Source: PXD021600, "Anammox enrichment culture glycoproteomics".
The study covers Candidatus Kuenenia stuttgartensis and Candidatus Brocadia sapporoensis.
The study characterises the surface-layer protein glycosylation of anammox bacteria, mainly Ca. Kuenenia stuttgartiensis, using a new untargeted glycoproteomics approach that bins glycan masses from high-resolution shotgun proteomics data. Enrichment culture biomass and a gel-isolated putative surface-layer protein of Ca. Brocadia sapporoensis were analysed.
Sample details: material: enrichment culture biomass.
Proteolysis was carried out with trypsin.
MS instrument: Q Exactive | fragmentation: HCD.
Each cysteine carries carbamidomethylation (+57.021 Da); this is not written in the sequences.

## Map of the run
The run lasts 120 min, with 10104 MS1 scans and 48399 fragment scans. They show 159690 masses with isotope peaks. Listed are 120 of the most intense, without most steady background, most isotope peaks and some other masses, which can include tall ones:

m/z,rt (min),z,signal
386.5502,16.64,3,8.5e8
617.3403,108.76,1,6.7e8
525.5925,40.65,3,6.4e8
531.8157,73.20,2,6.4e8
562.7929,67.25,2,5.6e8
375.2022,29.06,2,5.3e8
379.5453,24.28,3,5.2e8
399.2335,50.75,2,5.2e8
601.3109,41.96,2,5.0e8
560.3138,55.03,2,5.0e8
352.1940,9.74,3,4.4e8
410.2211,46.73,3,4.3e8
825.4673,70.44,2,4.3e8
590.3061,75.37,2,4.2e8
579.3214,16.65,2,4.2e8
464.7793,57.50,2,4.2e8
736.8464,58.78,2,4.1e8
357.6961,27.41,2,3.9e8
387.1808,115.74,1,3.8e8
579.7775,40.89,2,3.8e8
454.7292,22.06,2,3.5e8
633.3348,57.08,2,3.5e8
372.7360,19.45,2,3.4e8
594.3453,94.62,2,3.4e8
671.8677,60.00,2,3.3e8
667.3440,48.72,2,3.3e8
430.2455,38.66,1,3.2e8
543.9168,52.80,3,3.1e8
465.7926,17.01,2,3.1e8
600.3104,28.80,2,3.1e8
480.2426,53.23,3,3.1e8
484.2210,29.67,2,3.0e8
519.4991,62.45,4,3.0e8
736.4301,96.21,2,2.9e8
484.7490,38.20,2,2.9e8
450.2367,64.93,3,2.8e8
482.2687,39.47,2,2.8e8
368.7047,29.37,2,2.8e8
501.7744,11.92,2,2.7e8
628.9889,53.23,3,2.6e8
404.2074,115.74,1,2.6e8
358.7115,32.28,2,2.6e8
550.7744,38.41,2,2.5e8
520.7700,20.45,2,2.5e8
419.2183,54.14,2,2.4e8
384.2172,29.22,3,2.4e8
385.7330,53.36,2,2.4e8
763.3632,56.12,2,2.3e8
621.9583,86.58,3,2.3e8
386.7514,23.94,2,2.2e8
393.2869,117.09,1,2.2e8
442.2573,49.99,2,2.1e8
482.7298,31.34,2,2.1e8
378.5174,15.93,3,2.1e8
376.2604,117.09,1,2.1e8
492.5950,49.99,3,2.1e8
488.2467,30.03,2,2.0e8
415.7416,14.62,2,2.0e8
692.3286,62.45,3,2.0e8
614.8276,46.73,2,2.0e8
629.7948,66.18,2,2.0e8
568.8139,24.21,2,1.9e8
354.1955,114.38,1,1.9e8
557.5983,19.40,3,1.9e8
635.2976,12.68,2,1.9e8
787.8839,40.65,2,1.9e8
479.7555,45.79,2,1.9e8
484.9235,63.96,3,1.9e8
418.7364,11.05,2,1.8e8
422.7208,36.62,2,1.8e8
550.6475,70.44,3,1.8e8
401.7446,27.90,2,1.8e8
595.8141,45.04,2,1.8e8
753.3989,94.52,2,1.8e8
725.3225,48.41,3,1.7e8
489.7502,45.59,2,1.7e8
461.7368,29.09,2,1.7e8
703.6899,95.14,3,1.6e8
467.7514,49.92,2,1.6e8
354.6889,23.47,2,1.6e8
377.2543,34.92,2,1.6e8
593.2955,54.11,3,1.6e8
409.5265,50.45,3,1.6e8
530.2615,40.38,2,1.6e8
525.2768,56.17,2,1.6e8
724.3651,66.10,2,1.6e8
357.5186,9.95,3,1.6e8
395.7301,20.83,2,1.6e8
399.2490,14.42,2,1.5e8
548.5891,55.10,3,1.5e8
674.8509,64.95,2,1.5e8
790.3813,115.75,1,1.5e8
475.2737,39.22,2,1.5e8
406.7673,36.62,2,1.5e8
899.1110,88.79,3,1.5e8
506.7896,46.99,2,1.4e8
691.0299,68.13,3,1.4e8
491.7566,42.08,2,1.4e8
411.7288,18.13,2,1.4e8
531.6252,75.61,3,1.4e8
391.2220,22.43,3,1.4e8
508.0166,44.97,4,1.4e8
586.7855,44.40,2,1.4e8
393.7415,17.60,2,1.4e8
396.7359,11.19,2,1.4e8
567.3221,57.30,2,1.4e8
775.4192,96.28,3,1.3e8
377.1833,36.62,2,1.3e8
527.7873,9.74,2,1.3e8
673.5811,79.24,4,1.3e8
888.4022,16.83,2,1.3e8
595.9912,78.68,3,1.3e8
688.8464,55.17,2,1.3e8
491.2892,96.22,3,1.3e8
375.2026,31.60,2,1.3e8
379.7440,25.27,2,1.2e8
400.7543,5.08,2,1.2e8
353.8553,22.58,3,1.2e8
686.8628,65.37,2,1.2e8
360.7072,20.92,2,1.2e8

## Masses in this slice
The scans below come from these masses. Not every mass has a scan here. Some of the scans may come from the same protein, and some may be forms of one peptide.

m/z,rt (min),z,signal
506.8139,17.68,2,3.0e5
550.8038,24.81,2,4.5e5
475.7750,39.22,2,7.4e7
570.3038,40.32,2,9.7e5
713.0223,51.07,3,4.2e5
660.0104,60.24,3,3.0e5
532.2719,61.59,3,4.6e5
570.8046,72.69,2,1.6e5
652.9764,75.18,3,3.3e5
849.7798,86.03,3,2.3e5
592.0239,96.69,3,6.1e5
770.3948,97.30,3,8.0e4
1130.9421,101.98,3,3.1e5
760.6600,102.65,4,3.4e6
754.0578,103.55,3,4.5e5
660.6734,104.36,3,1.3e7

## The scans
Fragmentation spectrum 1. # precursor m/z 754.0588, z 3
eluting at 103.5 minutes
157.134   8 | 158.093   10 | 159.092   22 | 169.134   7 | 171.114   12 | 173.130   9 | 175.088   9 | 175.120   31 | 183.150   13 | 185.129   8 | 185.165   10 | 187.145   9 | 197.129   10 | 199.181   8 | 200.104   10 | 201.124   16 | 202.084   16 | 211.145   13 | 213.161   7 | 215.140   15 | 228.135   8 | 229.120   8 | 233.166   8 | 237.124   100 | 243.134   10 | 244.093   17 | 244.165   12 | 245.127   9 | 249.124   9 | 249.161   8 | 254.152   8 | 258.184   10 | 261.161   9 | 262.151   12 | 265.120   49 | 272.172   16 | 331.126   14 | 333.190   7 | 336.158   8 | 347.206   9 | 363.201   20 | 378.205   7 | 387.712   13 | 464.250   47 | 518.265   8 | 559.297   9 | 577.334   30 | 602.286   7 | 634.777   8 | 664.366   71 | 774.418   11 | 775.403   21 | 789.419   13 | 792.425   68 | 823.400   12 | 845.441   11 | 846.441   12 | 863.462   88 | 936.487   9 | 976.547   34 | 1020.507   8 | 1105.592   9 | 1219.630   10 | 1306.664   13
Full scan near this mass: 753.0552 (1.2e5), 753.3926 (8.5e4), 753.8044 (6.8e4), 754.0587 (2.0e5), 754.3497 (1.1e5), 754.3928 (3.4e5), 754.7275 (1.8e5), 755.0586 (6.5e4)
Potential peptides:
#1 TYLGTFTGISNELAQSLTTSR - secure
Source protein: Uncharacterized protein (KSMBR1_3560, Q1Q3W8, Kuenenia stuttgartiensis)
Fragment ions:
| m/z | ion |
|---|---|
| 175.120 | y1 |
| 262.151 | y2 |
| 363.201 | y3 |
| 464.250 | y4 |
| 577.334 | y5 |
| 664.366 | y6 |
| 792.425 | y7 |
| 863.462 | y8 |
| 976.547 | y9 |
| 1105.592 | y10 |
| 1219.630 | y11 |
| 1306.664 | y12 |
| 789.419 | y15^2 |
| 265.120 | b2 |
| 378.205 | b3 |
| 158.093 | y1-NH3 |
| 245.127 | y2-NH3 |
| 774.418 | y7-H2O |
| 775.403 | y7-NH3 |
| 387.712 | y7-H2O^2 |
| 846.441 | y8-NH3 |
| 518.265 | b5-H2O |
| 823.400 | b8-H2O |
| 936.487 | b9-H2O |
| 237.124 | a2 |
| 157.134 | internal-LA-CO |
| 171.114 | internal-LG |
| 173.130 | internal-IS-CO |
| 185.129 | internal-LA |
| 187.145 | internal-LT-CO |
| 197.129 | internal-LT-H2O |
| 200.104 | internal-AQ |
| 201.124 | internal-IS |
| 202.084 | internal-SN |
| 215.140 | internal-LT |
| 243.134 | internal-EL |
| 244.093 | internal-NE |
| 249.124 | internal-TF |
| 331.126 | internal-SNE |

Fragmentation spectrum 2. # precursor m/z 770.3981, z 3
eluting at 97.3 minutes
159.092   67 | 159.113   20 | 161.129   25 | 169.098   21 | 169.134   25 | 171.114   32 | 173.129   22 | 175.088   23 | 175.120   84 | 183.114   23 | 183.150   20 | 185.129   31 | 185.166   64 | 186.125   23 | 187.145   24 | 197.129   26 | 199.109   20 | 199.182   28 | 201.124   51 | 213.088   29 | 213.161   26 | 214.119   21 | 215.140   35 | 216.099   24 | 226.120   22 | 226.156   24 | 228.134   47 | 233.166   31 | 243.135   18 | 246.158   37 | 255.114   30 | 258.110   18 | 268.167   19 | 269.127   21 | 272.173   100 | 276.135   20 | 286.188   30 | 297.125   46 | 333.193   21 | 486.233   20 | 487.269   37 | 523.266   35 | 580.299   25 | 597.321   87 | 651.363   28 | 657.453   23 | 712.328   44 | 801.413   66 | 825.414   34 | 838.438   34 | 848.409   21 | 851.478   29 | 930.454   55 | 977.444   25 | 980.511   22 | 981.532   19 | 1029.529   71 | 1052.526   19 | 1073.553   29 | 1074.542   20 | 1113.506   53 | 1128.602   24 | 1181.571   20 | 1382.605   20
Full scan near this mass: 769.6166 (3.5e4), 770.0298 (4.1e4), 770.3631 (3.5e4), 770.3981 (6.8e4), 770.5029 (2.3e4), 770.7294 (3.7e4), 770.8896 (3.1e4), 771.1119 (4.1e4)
Potential peptides:
#1 ERPVDDILNEFESIKGQYR picked at isotope +1 - secure
Source protein: Putative bacteriochlorophyllide d C-8(2)-methyltransferase (KsCSTR_27570, Q1Q0N1, Kuenenia stuttgartiensis)
Fragment ions:
| m/z | ion |
|---|---|
| 175.120 | y1 |
| 523.266 | y4 |
| 651.363 | y5 |
| 851.478 | y7 |
| 980.511 | y8 |
| 712.328 | b6 |
| 825.414 | b7 |
| 1052.526 | b9 |
| 1181.571 | b10 |
| 269.127 | b2-NH3 |

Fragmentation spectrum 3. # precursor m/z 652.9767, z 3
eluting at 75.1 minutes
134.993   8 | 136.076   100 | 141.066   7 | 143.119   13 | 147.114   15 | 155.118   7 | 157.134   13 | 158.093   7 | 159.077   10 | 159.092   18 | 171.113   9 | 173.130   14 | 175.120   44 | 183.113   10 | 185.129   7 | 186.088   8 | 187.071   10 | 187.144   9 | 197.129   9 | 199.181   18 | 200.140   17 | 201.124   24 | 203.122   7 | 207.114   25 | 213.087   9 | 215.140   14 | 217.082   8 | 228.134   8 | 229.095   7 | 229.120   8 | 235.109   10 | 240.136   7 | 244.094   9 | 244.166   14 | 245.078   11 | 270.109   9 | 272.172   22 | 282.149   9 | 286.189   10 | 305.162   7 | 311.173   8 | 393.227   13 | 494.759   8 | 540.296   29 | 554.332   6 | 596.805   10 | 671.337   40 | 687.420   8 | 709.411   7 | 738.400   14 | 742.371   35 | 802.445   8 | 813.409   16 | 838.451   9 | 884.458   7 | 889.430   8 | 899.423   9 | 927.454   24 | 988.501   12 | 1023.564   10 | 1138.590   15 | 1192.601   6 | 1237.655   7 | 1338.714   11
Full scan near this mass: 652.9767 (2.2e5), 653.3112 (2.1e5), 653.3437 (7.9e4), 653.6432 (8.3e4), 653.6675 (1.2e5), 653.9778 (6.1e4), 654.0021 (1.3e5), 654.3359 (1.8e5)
Potential peptides:
#1 AKDELNNNMNAAMFAFR - secure
Source protein: Putative bacteriochlorophyllide d C-8(2)-methyltransferase (KsCSTR_27570, Q1Q0N1, Kuenenia stuttgartiensis)
Fragment ions:
| m/z | ion |
|---|---|
| 175.120 | y1 |
| 393.227 | y3 |
| 540.296 | y4 |
| 742.371 | y6 |
| 813.409 | y7 |
| 927.454 | y8 |
| 200.140 | b2 |
| 671.337 | b6 |
| 899.423 | b8 |
| 158.093 | y1-NH3 |
| 305.162 | y2-NH3 |
| 183.113 | b2-NH3 |

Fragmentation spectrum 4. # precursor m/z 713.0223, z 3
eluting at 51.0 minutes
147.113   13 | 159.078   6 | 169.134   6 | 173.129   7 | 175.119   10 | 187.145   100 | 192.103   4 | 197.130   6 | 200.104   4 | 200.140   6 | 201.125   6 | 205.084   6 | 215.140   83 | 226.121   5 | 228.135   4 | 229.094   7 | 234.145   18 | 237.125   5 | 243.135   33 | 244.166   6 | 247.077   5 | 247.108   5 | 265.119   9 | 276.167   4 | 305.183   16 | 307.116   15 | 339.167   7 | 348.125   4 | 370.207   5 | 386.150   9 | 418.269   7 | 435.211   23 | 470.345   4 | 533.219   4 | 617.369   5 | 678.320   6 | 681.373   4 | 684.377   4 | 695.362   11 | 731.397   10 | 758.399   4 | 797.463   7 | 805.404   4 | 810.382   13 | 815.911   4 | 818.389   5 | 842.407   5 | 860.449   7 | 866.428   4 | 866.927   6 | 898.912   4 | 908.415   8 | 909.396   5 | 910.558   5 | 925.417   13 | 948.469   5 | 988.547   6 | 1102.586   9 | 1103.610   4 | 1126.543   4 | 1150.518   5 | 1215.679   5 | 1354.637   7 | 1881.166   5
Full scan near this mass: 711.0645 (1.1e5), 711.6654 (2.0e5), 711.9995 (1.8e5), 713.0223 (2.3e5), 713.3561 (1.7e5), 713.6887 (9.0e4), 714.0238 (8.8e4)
Potential peptides:
#1 LEYTDNDALNKENAQLASK - secure
Source protein: Uncharacterized protein (KSMBR1_3560, Q1Q3W8, Kuenenia stuttgartiensis)
Fragment ions:
| m/z | ion |
|---|---|
| 147.113 | y1 |
| 234.145 | y2 |
| 305.183 | y3 |
| 418.269 | y4 |
| 617.369 | y6 |
| 731.397 | y7 |
| 860.449 | y8 |
| 988.547 | y9 |
| 1102.586 | y10 |
| 1215.679 | y11 |
| 758.399 | y14^2 |
| 815.911 | y15^2 |
| 866.428 | y16^2 |
| 243.135 | b2 |
| 201.125 | y4-NH3^2 |
| 908.415 | b16-NH3^2 |
| 215.140 | a2 |
| 866.927 | y16^2 13C |

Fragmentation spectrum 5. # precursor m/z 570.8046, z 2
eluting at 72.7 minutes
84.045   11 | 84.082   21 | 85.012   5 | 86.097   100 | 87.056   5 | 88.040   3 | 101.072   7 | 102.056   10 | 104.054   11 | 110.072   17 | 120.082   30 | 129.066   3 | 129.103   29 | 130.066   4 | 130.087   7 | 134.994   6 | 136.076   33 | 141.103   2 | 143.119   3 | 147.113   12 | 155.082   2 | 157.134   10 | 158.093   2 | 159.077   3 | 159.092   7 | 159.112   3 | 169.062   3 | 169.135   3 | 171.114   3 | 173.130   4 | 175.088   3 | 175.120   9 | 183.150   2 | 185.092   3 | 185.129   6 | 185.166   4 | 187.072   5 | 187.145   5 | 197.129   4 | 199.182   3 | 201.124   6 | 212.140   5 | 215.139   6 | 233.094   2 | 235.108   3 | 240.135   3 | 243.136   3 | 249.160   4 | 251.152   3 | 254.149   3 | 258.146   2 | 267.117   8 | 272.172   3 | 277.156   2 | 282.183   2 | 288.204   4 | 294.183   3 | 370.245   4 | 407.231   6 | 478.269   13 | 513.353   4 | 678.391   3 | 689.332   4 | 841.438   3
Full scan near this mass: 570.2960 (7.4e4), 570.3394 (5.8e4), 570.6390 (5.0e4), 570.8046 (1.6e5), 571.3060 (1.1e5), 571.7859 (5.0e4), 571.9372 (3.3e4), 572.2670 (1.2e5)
Potential peptides:
#1 EGIYSIPSFK - secure
Source protein: Uncharacterized protein (KSMBR1_3560, Q1Q3W8, Kuenenia stuttgartiensis)
Fragment ions:
| m/z | ion |
|---|---|
| 147.113 | y1 |
| 294.183 | y2 |
| 478.269 | y4 |
| 678.391 | y6 |
| 187.072 | b2 |
| 129.103 | y1-H2O |
| 130.087 | y1-NH3 |
| 277.156 | y2-NH3 |
| 169.062 | b2-H2O |
| 102.056 | a1 |
| 159.077 | a2 |
| 143.119 | internal-GI-CO |
| 171.114 | internal-GI |
| 173.130 | internal-SI-CO |
| 185.092 | internal-PS |
| 201.124 | internal-SI |
| 235.108 | internal-SF |
| 84.045 | imm(E-H2O) |
| 84.082 | imm(K-NH3) |
| 86.097 | imm(L/I) |
| 120.082 | imm(F) |
| 136.076 | imm(Y) |

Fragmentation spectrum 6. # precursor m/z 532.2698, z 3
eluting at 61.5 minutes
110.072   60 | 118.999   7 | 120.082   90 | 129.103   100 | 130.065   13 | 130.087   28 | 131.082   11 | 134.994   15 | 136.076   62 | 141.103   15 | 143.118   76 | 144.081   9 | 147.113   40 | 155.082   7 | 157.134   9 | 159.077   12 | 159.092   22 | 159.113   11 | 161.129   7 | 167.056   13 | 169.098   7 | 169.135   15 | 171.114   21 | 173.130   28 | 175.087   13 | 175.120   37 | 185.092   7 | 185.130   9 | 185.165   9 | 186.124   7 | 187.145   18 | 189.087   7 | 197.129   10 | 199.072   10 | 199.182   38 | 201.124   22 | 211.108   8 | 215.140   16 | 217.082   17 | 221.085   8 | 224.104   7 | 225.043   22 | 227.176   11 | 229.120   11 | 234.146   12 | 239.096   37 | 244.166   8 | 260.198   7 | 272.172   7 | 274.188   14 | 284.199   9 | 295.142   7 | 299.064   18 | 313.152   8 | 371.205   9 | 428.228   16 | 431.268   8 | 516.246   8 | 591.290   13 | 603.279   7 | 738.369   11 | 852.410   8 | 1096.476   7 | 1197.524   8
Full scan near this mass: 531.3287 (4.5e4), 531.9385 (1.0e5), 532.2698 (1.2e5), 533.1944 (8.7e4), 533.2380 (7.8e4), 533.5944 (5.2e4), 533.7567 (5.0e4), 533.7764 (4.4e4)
Potential peptides:
#1 GLILTDENFYGHSK picked at isotope +1 - secure
Source protein: Putative bacteriochlorophyllide d C-8(2)-methyltransferase (KsCSTR_27570, Q1Q0N1, Kuenenia stuttgartiensis)
Fragment ions:
| m/z | ion |
|---|---|
| 147.113 | y1 |
| 234.146 | y2 |
| 371.205 | y3 |
| 428.228 | y4 |
| 591.290 | y5 |
| 738.369 | y6 |
| 852.410 | y7 |
| 1096.476 | y9 |
| 1197.524 | y10 |
| 171.114 | b2 |
| 284.199 | b3 |
| 129.103 | y1-H2O |
| 130.087 | y1-NH3 |
| 143.118 | a2 |
| 110.072 | imm(H) |
| 120.082 | imm(F) |
| 136.076 | imm(Y) |

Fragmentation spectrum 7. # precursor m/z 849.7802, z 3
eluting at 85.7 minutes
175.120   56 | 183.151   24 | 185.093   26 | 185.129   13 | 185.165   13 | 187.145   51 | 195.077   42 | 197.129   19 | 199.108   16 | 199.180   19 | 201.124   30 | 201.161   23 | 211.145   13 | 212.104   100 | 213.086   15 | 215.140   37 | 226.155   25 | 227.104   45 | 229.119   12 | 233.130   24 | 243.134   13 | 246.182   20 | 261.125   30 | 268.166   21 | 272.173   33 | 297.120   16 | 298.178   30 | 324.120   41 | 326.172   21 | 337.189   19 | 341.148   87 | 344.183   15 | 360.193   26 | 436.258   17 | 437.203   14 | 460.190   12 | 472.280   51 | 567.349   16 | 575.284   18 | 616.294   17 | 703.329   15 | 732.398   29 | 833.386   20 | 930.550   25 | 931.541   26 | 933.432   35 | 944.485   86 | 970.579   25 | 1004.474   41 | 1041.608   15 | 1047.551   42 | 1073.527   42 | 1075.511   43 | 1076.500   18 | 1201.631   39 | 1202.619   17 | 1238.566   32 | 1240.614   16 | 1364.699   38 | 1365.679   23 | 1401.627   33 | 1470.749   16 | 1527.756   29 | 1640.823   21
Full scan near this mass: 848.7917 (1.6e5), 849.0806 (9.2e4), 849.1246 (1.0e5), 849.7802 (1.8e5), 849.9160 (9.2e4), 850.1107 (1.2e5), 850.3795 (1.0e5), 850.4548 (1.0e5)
Potential peptides:
#1 NPEIPGISVLYYKEPDSQSAAIR - secure
Source protein: Uncharacterized protein (KSMBR1_3560, Q1Q3W8, Kuenenia stuttgartiensis)
Fragment ions:
| m/z | ion |
|---|---|
| 175.120 | y1 |
| 732.398 | y7 |
| 944.485 | y9 |
| 1073.527 | y10 |
| 1201.631 | y11 |
| 1364.699 | y12 |
| 1527.756 | y13 |
| 1640.823 | y14 |
| 1047.551 | y19^2 |
| 212.104 | b2 |
| 341.148 | b3 |
| 195.077 | b2-NH3 |
| 324.120 | b3-NH3 |
| 437.203 | b4-NH3 |
| 268.166 | internal-IPG |
| 567.349 | internal-PGISVL |

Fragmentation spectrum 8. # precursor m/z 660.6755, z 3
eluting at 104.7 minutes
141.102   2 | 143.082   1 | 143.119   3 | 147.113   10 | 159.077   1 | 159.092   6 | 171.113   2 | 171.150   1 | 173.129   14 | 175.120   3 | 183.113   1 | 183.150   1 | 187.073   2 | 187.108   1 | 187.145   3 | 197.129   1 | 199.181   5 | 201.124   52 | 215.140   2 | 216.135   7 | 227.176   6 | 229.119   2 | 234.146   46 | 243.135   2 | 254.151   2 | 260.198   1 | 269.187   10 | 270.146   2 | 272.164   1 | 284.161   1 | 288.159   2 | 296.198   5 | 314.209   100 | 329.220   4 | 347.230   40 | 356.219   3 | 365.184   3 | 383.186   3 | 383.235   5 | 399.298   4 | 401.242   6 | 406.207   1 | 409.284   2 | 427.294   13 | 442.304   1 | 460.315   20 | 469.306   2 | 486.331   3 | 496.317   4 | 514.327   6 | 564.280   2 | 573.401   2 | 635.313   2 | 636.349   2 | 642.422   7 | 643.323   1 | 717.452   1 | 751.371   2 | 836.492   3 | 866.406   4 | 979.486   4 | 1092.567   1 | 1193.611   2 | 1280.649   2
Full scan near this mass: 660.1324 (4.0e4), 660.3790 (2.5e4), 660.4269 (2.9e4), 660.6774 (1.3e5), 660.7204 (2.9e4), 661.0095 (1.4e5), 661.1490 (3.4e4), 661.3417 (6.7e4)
Potential peptides:
#1 EGITLWSTIIDDFEKGR - probable
Source protein: Putative bacteriochlorophyllide d C-8(2)-methyltransferase (KsCSTR_27570, Q1Q0N1, Kuenenia stuttgartiensis)
Fragment ions:
| m/z | ion |
|---|---|
| 175.120 | y1 |
| 636.349 | y5 |
| 751.371 | y6 |
| 866.406 | y7 |
| 979.486 | y8 |
| 1092.567 | y9 |
| 1193.611 | y10 |
| 1280.649 | y11 |
| 187.073 | b2 |
| 383.186 | b4-H2O |
| 159.077 | a2 |
| 272.164 | a3 |
| 159.092 | imm(W) |

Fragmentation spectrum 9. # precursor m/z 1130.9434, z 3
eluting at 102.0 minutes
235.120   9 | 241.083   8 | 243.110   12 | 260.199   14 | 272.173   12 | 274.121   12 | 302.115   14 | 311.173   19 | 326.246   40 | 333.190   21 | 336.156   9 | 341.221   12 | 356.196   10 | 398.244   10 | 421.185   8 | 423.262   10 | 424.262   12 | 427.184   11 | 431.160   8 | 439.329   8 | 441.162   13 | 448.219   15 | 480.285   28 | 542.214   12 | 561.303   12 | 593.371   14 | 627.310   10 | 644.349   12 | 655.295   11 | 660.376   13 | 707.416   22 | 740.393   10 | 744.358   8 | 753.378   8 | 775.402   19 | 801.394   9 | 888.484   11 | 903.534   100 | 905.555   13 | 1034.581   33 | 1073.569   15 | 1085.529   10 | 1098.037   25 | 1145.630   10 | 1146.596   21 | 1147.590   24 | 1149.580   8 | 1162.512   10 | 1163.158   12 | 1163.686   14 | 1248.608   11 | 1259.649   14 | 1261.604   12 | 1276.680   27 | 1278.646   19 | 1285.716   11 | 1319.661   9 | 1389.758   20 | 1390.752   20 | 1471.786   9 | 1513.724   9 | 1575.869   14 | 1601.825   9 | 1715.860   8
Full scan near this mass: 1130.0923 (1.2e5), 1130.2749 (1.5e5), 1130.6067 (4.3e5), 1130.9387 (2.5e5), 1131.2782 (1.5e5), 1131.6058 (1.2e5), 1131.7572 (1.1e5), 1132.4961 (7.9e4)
Potential peptides:
#1 LVLINPHPMGNVGEENVSVLNQMPVNLGYLK picked at isotope +2 - favoured
#2 LVLINPHPMGNVGEEN[Deamidated]VSVLNQMPVNLGYLK picked at isotope +1 - outside chance
The 1 Da shift has two readings: isotope or deamidation.
Source protein: Putative bacteriochlorophyllide d C-8(2)-methyltransferase (KsCSTR_27570, Q1Q0N1, Kuenenia stuttgartiensis)
Fragment ions under the best match:
| m/z | ion |
|---|---|
| 260.199 | y2 |
| 423.262 | y3 |
| 480.285 | y4 |
| 593.371 | y5 |
| 707.416 | y6 |
| 903.534 | y8 |
| 1034.581 | y9 |
| 1276.680 | y11 |
| 1389.758 | y12 |
| 1575.869 | y14 |
| 326.246 | b3 |
| 439.329 | b4 |
| 1285.716 | b12 |
| 1471.786 | b14 |
| 1259.649 | y11-NH3 |
| 311.173 | internal-PVN |
| 341.221 | internal-LIN |
| 356.196 | internal-LNQ |
| 424.262 | internal-PVNL |
| 448.219 | internal-NLGY |
| 1390.752 | y12 13C |

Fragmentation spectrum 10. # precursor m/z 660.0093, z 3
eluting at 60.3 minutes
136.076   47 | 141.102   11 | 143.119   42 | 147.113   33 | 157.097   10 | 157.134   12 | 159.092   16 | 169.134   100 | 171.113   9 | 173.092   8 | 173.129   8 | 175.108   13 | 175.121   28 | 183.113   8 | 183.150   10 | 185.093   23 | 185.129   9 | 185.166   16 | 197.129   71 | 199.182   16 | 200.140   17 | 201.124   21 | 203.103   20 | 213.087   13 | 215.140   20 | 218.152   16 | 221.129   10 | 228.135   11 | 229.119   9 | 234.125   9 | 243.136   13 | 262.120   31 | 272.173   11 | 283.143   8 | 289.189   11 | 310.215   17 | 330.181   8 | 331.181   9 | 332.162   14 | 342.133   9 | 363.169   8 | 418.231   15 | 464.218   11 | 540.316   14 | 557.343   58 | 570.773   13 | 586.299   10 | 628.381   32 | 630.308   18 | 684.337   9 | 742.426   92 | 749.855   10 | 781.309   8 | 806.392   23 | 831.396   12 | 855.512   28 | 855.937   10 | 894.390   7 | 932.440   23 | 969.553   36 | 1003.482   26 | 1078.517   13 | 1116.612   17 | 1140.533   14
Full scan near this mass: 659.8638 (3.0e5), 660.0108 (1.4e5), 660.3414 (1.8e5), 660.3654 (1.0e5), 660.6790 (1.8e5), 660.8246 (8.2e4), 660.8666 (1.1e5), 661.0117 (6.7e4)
Potential peptides:
#1 GIPVIMGGIHATSNPDEAAK - secure
Source protein: Putative bacteriochlorophyllide d C-8(2)-methyltransferase (KsCSTR_27570, Q1Q0N1, Kuenenia stuttgartiensis)
Fragment ions:
| m/z | ion |
|---|---|
| 147.113 | y1 |
| 218.152 | y2 |
| 289.189 | y3 |
| 418.231 | y4 |
| 630.308 | y6 |
| 831.396 | y8 |
| 932.440 | y9 |
| 1003.482 | y10 |
| 1140.533 | y11 |
| 570.773 | y11^2 |
| 684.337 | y14^2 |
| 749.855 | y15^2 |
| 806.392 | y16^2 |
| 855.937 | y17^2 |
| 171.113 | b2 |
| 200.140 | y2-H2O |
| 201.124 | y2-NH3 |
| 143.119 | a2 |
| 228.135 | internal-GGI |
| 310.215 | internal-IPV |
| 342.133 | internal-PDE |

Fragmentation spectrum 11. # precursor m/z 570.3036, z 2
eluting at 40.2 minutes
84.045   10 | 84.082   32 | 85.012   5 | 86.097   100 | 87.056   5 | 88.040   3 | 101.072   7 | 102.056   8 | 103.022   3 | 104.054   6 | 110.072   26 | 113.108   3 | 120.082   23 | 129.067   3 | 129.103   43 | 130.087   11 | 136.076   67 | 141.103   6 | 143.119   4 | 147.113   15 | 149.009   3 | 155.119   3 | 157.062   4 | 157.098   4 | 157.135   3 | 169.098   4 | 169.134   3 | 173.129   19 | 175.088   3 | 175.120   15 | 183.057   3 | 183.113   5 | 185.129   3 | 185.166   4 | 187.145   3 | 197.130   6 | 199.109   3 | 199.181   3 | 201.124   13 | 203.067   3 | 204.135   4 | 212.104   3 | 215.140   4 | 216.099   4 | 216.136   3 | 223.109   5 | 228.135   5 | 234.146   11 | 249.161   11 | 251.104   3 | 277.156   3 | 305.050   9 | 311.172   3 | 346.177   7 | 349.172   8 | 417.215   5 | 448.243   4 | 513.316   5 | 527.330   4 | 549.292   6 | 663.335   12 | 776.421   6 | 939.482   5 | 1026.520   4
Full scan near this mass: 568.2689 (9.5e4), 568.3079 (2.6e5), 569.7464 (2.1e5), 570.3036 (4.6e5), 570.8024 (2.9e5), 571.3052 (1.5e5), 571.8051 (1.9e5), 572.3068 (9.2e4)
Potential peptides:
#1 LSYINTVDSK - secure
Source protein: Uncharacterized protein (KSMBR1_3560, Q1Q3W8, Kuenenia stuttgartiensis)
Fragment ions:
| m/z | ion |
|---|---|
| 147.113 | y1 |
| 234.146 | y2 |
| 349.172 | y3 |
| 448.243 | y4 |
| 549.292 | y5 |
| 663.335 | y6 |
| 776.421 | y7 |
| 939.482 | y8 |
| 1026.520 | y9 |
| 201.124 | b2 |
| 129.103 | y1-H2O |
| 130.087 | y1-NH3 |
| 216.136 | y2-H2O |
| 183.113 | b2-H2O |
| 346.177 | b3-H2O |
| 173.129 | a2 |
| 203.067 | internal-DS |
| 216.099 | internal-NT |
| 223.109 | internal-SY-CO |
| 228.135 | internal-IN |
| 249.161 | internal-YI-CO |
| 251.104 | internal-SY |
| 277.156 | internal-YI |
| 84.082 | imm(K-NH3) |
| 86.097 | imm(L/I) |
| 87.056 | imm(N) |
| 88.040 | imm(D) |
| 136.076 | imm(Y) |

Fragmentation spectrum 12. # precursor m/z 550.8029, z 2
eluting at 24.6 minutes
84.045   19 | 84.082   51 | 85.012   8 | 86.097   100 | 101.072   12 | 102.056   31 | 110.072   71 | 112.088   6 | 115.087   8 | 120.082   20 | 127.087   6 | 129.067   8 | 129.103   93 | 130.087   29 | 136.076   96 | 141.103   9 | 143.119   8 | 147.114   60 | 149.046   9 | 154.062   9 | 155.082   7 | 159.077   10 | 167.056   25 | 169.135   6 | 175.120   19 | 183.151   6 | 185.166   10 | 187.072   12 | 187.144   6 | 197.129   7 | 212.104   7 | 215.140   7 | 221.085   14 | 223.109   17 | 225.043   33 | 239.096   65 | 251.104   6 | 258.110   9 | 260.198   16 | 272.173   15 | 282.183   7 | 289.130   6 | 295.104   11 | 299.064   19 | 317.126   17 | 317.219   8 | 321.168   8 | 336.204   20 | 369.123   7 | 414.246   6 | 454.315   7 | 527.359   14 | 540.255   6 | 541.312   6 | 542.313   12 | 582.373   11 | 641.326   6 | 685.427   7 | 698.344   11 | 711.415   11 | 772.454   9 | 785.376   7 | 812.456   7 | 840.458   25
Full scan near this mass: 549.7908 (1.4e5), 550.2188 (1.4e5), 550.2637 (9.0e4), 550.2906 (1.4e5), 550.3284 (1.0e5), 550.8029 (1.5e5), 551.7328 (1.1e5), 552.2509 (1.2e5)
Potential peptides:
#1 EGAASSAPIAVK - secure
Source protein: Uncharacterized protein (KSMBR1_3560, Q1Q3W8, Kuenenia stuttgartiensis)
Fragment ions:
| m/z | ion |
|---|---|
| 147.114 | y1 |
| 317.219 | y3 |
| 527.359 | y5 |
| 685.427 | y7 |
| 772.454 | y8 |
| 187.072 | b2 |
| 258.110 | b3 |
| 129.103 | y1-H2O |
| 130.087 | y1-NH3 |
| 102.056 | a1 |
| 159.077 | a2 |
| 282.183 | internal-API |
| 84.045 | imm(E-H2O) |
| 84.082 | imm(K-NH3) |
| 86.097 | imm(L/I) |

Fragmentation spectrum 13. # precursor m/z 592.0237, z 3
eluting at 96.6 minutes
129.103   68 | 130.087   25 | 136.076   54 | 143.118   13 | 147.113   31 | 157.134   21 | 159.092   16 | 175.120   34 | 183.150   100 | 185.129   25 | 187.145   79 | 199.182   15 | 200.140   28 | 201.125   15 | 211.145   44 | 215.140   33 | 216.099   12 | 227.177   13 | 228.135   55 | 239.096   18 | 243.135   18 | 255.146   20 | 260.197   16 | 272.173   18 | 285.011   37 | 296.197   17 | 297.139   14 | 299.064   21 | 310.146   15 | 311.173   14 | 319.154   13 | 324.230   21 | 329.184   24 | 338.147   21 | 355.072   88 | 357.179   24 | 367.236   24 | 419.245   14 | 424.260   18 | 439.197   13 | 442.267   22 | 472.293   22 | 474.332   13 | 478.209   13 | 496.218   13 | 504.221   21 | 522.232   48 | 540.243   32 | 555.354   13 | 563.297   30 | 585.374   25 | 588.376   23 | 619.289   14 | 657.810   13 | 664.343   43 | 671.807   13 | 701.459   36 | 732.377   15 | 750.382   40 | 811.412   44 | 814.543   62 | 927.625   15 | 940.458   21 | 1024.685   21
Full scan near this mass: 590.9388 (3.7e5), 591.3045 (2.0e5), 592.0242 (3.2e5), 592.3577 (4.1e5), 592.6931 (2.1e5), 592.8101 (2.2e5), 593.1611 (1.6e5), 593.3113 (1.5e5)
Potential peptides:
#1 EAHTTPIPILINTLLK - secure
Source protein: Uncharacterized protein (KSMBR1_3560, Q1Q3W8, Kuenenia stuttgartiensis)
Fragment ions:
| m/z | ion |
|---|---|
| 147.113 | y1 |
| 260.197 | y2 |
| 187.145 | y3^2 |
| 474.332 | y4 |
| 588.376 | y5 |
| 701.459 | y6 |
| 814.543 | y7 |
| 927.625 | y8 |
| 1024.685 | y9 |
| 338.147 | b3 |
| 439.197 | b4 |
| 540.243 | b5 |
| 319.154 | b6^2 |
| 750.382 | b7 |
| 129.103 | y1-H2O |
| 130.087 | y1-NH3 |
| 522.232 | b5-H2O |
| 619.289 | b6-H2O |
| 310.146 | b6-H2O^2 |
| 732.377 | b7-H2O |
| 311.173 | internal-INT-H2O |
| 324.230 | internal-IPI |
| 329.184 | internal-INT |
| 442.267 | internal-LINT |

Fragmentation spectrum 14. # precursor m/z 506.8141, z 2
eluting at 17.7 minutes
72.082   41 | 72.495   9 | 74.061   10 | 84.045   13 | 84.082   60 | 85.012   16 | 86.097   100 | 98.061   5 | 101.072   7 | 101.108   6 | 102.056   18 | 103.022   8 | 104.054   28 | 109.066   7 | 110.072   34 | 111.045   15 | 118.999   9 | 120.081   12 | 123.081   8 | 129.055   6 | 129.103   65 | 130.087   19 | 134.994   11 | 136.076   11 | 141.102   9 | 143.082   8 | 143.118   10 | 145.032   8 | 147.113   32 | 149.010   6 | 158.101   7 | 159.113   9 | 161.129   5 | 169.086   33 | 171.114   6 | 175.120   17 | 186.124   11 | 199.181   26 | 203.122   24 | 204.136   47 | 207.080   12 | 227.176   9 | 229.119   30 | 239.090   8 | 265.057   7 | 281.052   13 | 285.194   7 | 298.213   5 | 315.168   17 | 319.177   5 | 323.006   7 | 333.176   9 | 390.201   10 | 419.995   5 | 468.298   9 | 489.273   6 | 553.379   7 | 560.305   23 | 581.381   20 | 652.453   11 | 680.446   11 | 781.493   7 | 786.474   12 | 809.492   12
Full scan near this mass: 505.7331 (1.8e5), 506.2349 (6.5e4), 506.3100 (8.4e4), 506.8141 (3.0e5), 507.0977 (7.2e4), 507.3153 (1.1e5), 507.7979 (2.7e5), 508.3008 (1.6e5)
Potential peptides:
#1 RTPILVEGK - secure
Source protein: Uncharacterized protein (KSMBR1_3560, Q1Q3W8, Kuenenia stuttgartiensis)
Fragment ions:
| m/z | ion |
|---|---|
| 147.113 | y1 |
| 204.136 | y2 |
| 333.176 | y3 |
| 468.298 | b4 |
| 581.381 | b5 |
| 680.446 | b6 |
| 809.492 | b7 |
| 129.103 | y1-H2O |
| 130.087 | y1-NH3 |
| 186.124 | y2-H2O |
| 315.168 | y3-H2O |
| 652.453 | a6 |
| 781.493 | a7 |
| 72.082 | imm(V) |
| 74.061 | imm(T) |
| 84.045 | imm(E-H2O) |
| 84.082 | imm(K-NH3) |
| 86.097 | imm(L/I) |
| 101.108 | imm(K) |
| 102.056 | imm(E) |

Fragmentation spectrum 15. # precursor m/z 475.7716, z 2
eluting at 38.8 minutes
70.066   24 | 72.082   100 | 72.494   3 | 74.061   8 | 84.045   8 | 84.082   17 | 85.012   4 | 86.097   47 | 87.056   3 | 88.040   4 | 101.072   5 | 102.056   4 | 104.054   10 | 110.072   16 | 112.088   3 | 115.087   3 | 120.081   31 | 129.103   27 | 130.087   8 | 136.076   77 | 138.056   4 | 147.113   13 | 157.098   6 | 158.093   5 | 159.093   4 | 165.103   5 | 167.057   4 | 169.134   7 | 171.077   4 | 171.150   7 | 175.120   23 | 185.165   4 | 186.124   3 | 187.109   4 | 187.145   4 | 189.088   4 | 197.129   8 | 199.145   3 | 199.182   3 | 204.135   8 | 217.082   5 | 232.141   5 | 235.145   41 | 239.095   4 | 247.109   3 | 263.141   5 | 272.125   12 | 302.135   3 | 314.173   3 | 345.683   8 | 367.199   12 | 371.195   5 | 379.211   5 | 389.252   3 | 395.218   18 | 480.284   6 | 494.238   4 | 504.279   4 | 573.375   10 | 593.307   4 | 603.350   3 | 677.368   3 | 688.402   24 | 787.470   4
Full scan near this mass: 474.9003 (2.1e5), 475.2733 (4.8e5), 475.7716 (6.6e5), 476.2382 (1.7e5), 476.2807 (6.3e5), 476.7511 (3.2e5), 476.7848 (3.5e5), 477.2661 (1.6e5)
Potential peptides:
#1 YVDSVVIR - favoured
#2 VGDVVLYGK picked at isotope +1 - outside chance
Different peptides fit this precursor.
Source protein: Putative bacteriochlorophyllide d C-8(2)-methyltransferase (KsCSTR_27570, Q1Q0N1, Kuenenia stuttgartiensis), if the peptide is right
Fragment ions under the best match:
| m/z | ion |
|---|---|
| 175.120 | y1 |
| 573.375 | y5 |
| 688.402 | y6 |
| 787.470 | y7 |
| 263.141 | b2 |
| 158.093 | y1-NH3 |
| 235.145 | a2 |
| 171.150 | internal-VV-CO |
| 187.109 | internal-SV |
| 199.145 | internal-VV |
| 302.135 | internal-VDS |
| 72.082 | imm(V) |
| 86.097 | imm(L/I) |
| 88.040 | imm(D) |
| 112.088 | imm(R-NH3) |
| 136.076 | imm(Y) |

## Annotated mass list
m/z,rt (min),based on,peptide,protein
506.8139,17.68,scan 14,RTPILVEGK,Uncharacterized protein (Q1Q3W8)
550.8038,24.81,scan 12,EGAASSAPIAVK,Uncharacterized protein (Q1Q3W8)
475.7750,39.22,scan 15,YVDSVVIR (uncertain),"Putative bacteriochlorophyllide d C-8(2)-methyltransferase (Q1Q0N1), if the peptide is right"
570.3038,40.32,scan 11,LSYINTVDSK,Uncharacterized protein (Q1Q3W8)
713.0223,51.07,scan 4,LEYTDNDALNKENAQLASK,Uncharacterized protein (Q1Q3W8)
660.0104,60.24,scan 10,GIPVIMGGIHATSNPDEAAK,Putative bacteriochlorophyllide d C-8(2)-methyltransferase (Q1Q0N1)
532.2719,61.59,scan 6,GLILTDENFYGHSK picked at isotope +1,Putative bacteriochlorophyllide d C-8(2)-methyltransferase (Q1Q0N1)
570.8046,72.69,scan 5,EGIYSIPSFK,Uncharacterized protein (Q1Q3W8)
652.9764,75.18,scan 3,AKDELNNNMNAAMFAFR,Putative bacteriochlorophyllide d C-8(2)-methyltransferase (Q1Q0N1)
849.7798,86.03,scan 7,NPEIPGISVLYYKEPDSQSAAIR,Uncharacterized protein (Q1Q3W8)
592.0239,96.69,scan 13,EAHTTPIPILINTLLK,Uncharacterized protein (Q1Q3W8)
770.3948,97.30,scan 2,ERPVDDILNEFESIKGQYR picked at isotope +1,Putative bacteriochlorophyllide d C-8(2)-methyltransferase (Q1Q0N1)
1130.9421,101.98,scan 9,LVLINPHPMGNVGEENVSVLNQMPVNLGYLK picked at isotope +2 (uncertain),Putative bacteriochlorophyllide d C-8(2)-methyltransferase (Q1Q0N1)
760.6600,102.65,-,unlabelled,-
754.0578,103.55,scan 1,TYLGTFTGISNELAQSLTTSR,Uncharacterized protein (Q1Q3W8)
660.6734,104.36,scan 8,EGITLWSTIIDDFEKGR,Putative bacteriochlorophyllide d C-8(2)-methyltransferase (Q1Q0N1)

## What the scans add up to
- Scans 1, 4, 5, 7, 11, 12, 13 and 14: 8 peptides of Uncharacterized protein (KSMBR1_3560, Q1Q3W8, Kuenenia stuttgartiensis). These scans cover residues 140-180, 254-276, 286-301, 377-395 and 399-419 of its 476 residues.
- Scans 2, 3, 6, 8, 9 and 10: 6 peptides of Putative bacteriochlorophyllide d C-8(2)-methyltransferase (KsCSTR_27570, Q1Q0N1, Kuenenia stuttgartiensis). These scans cover residues 4-34, 92-111, 120-136, 197-229 and 426-442 of its 493 residues. Scan 15 may belong here too.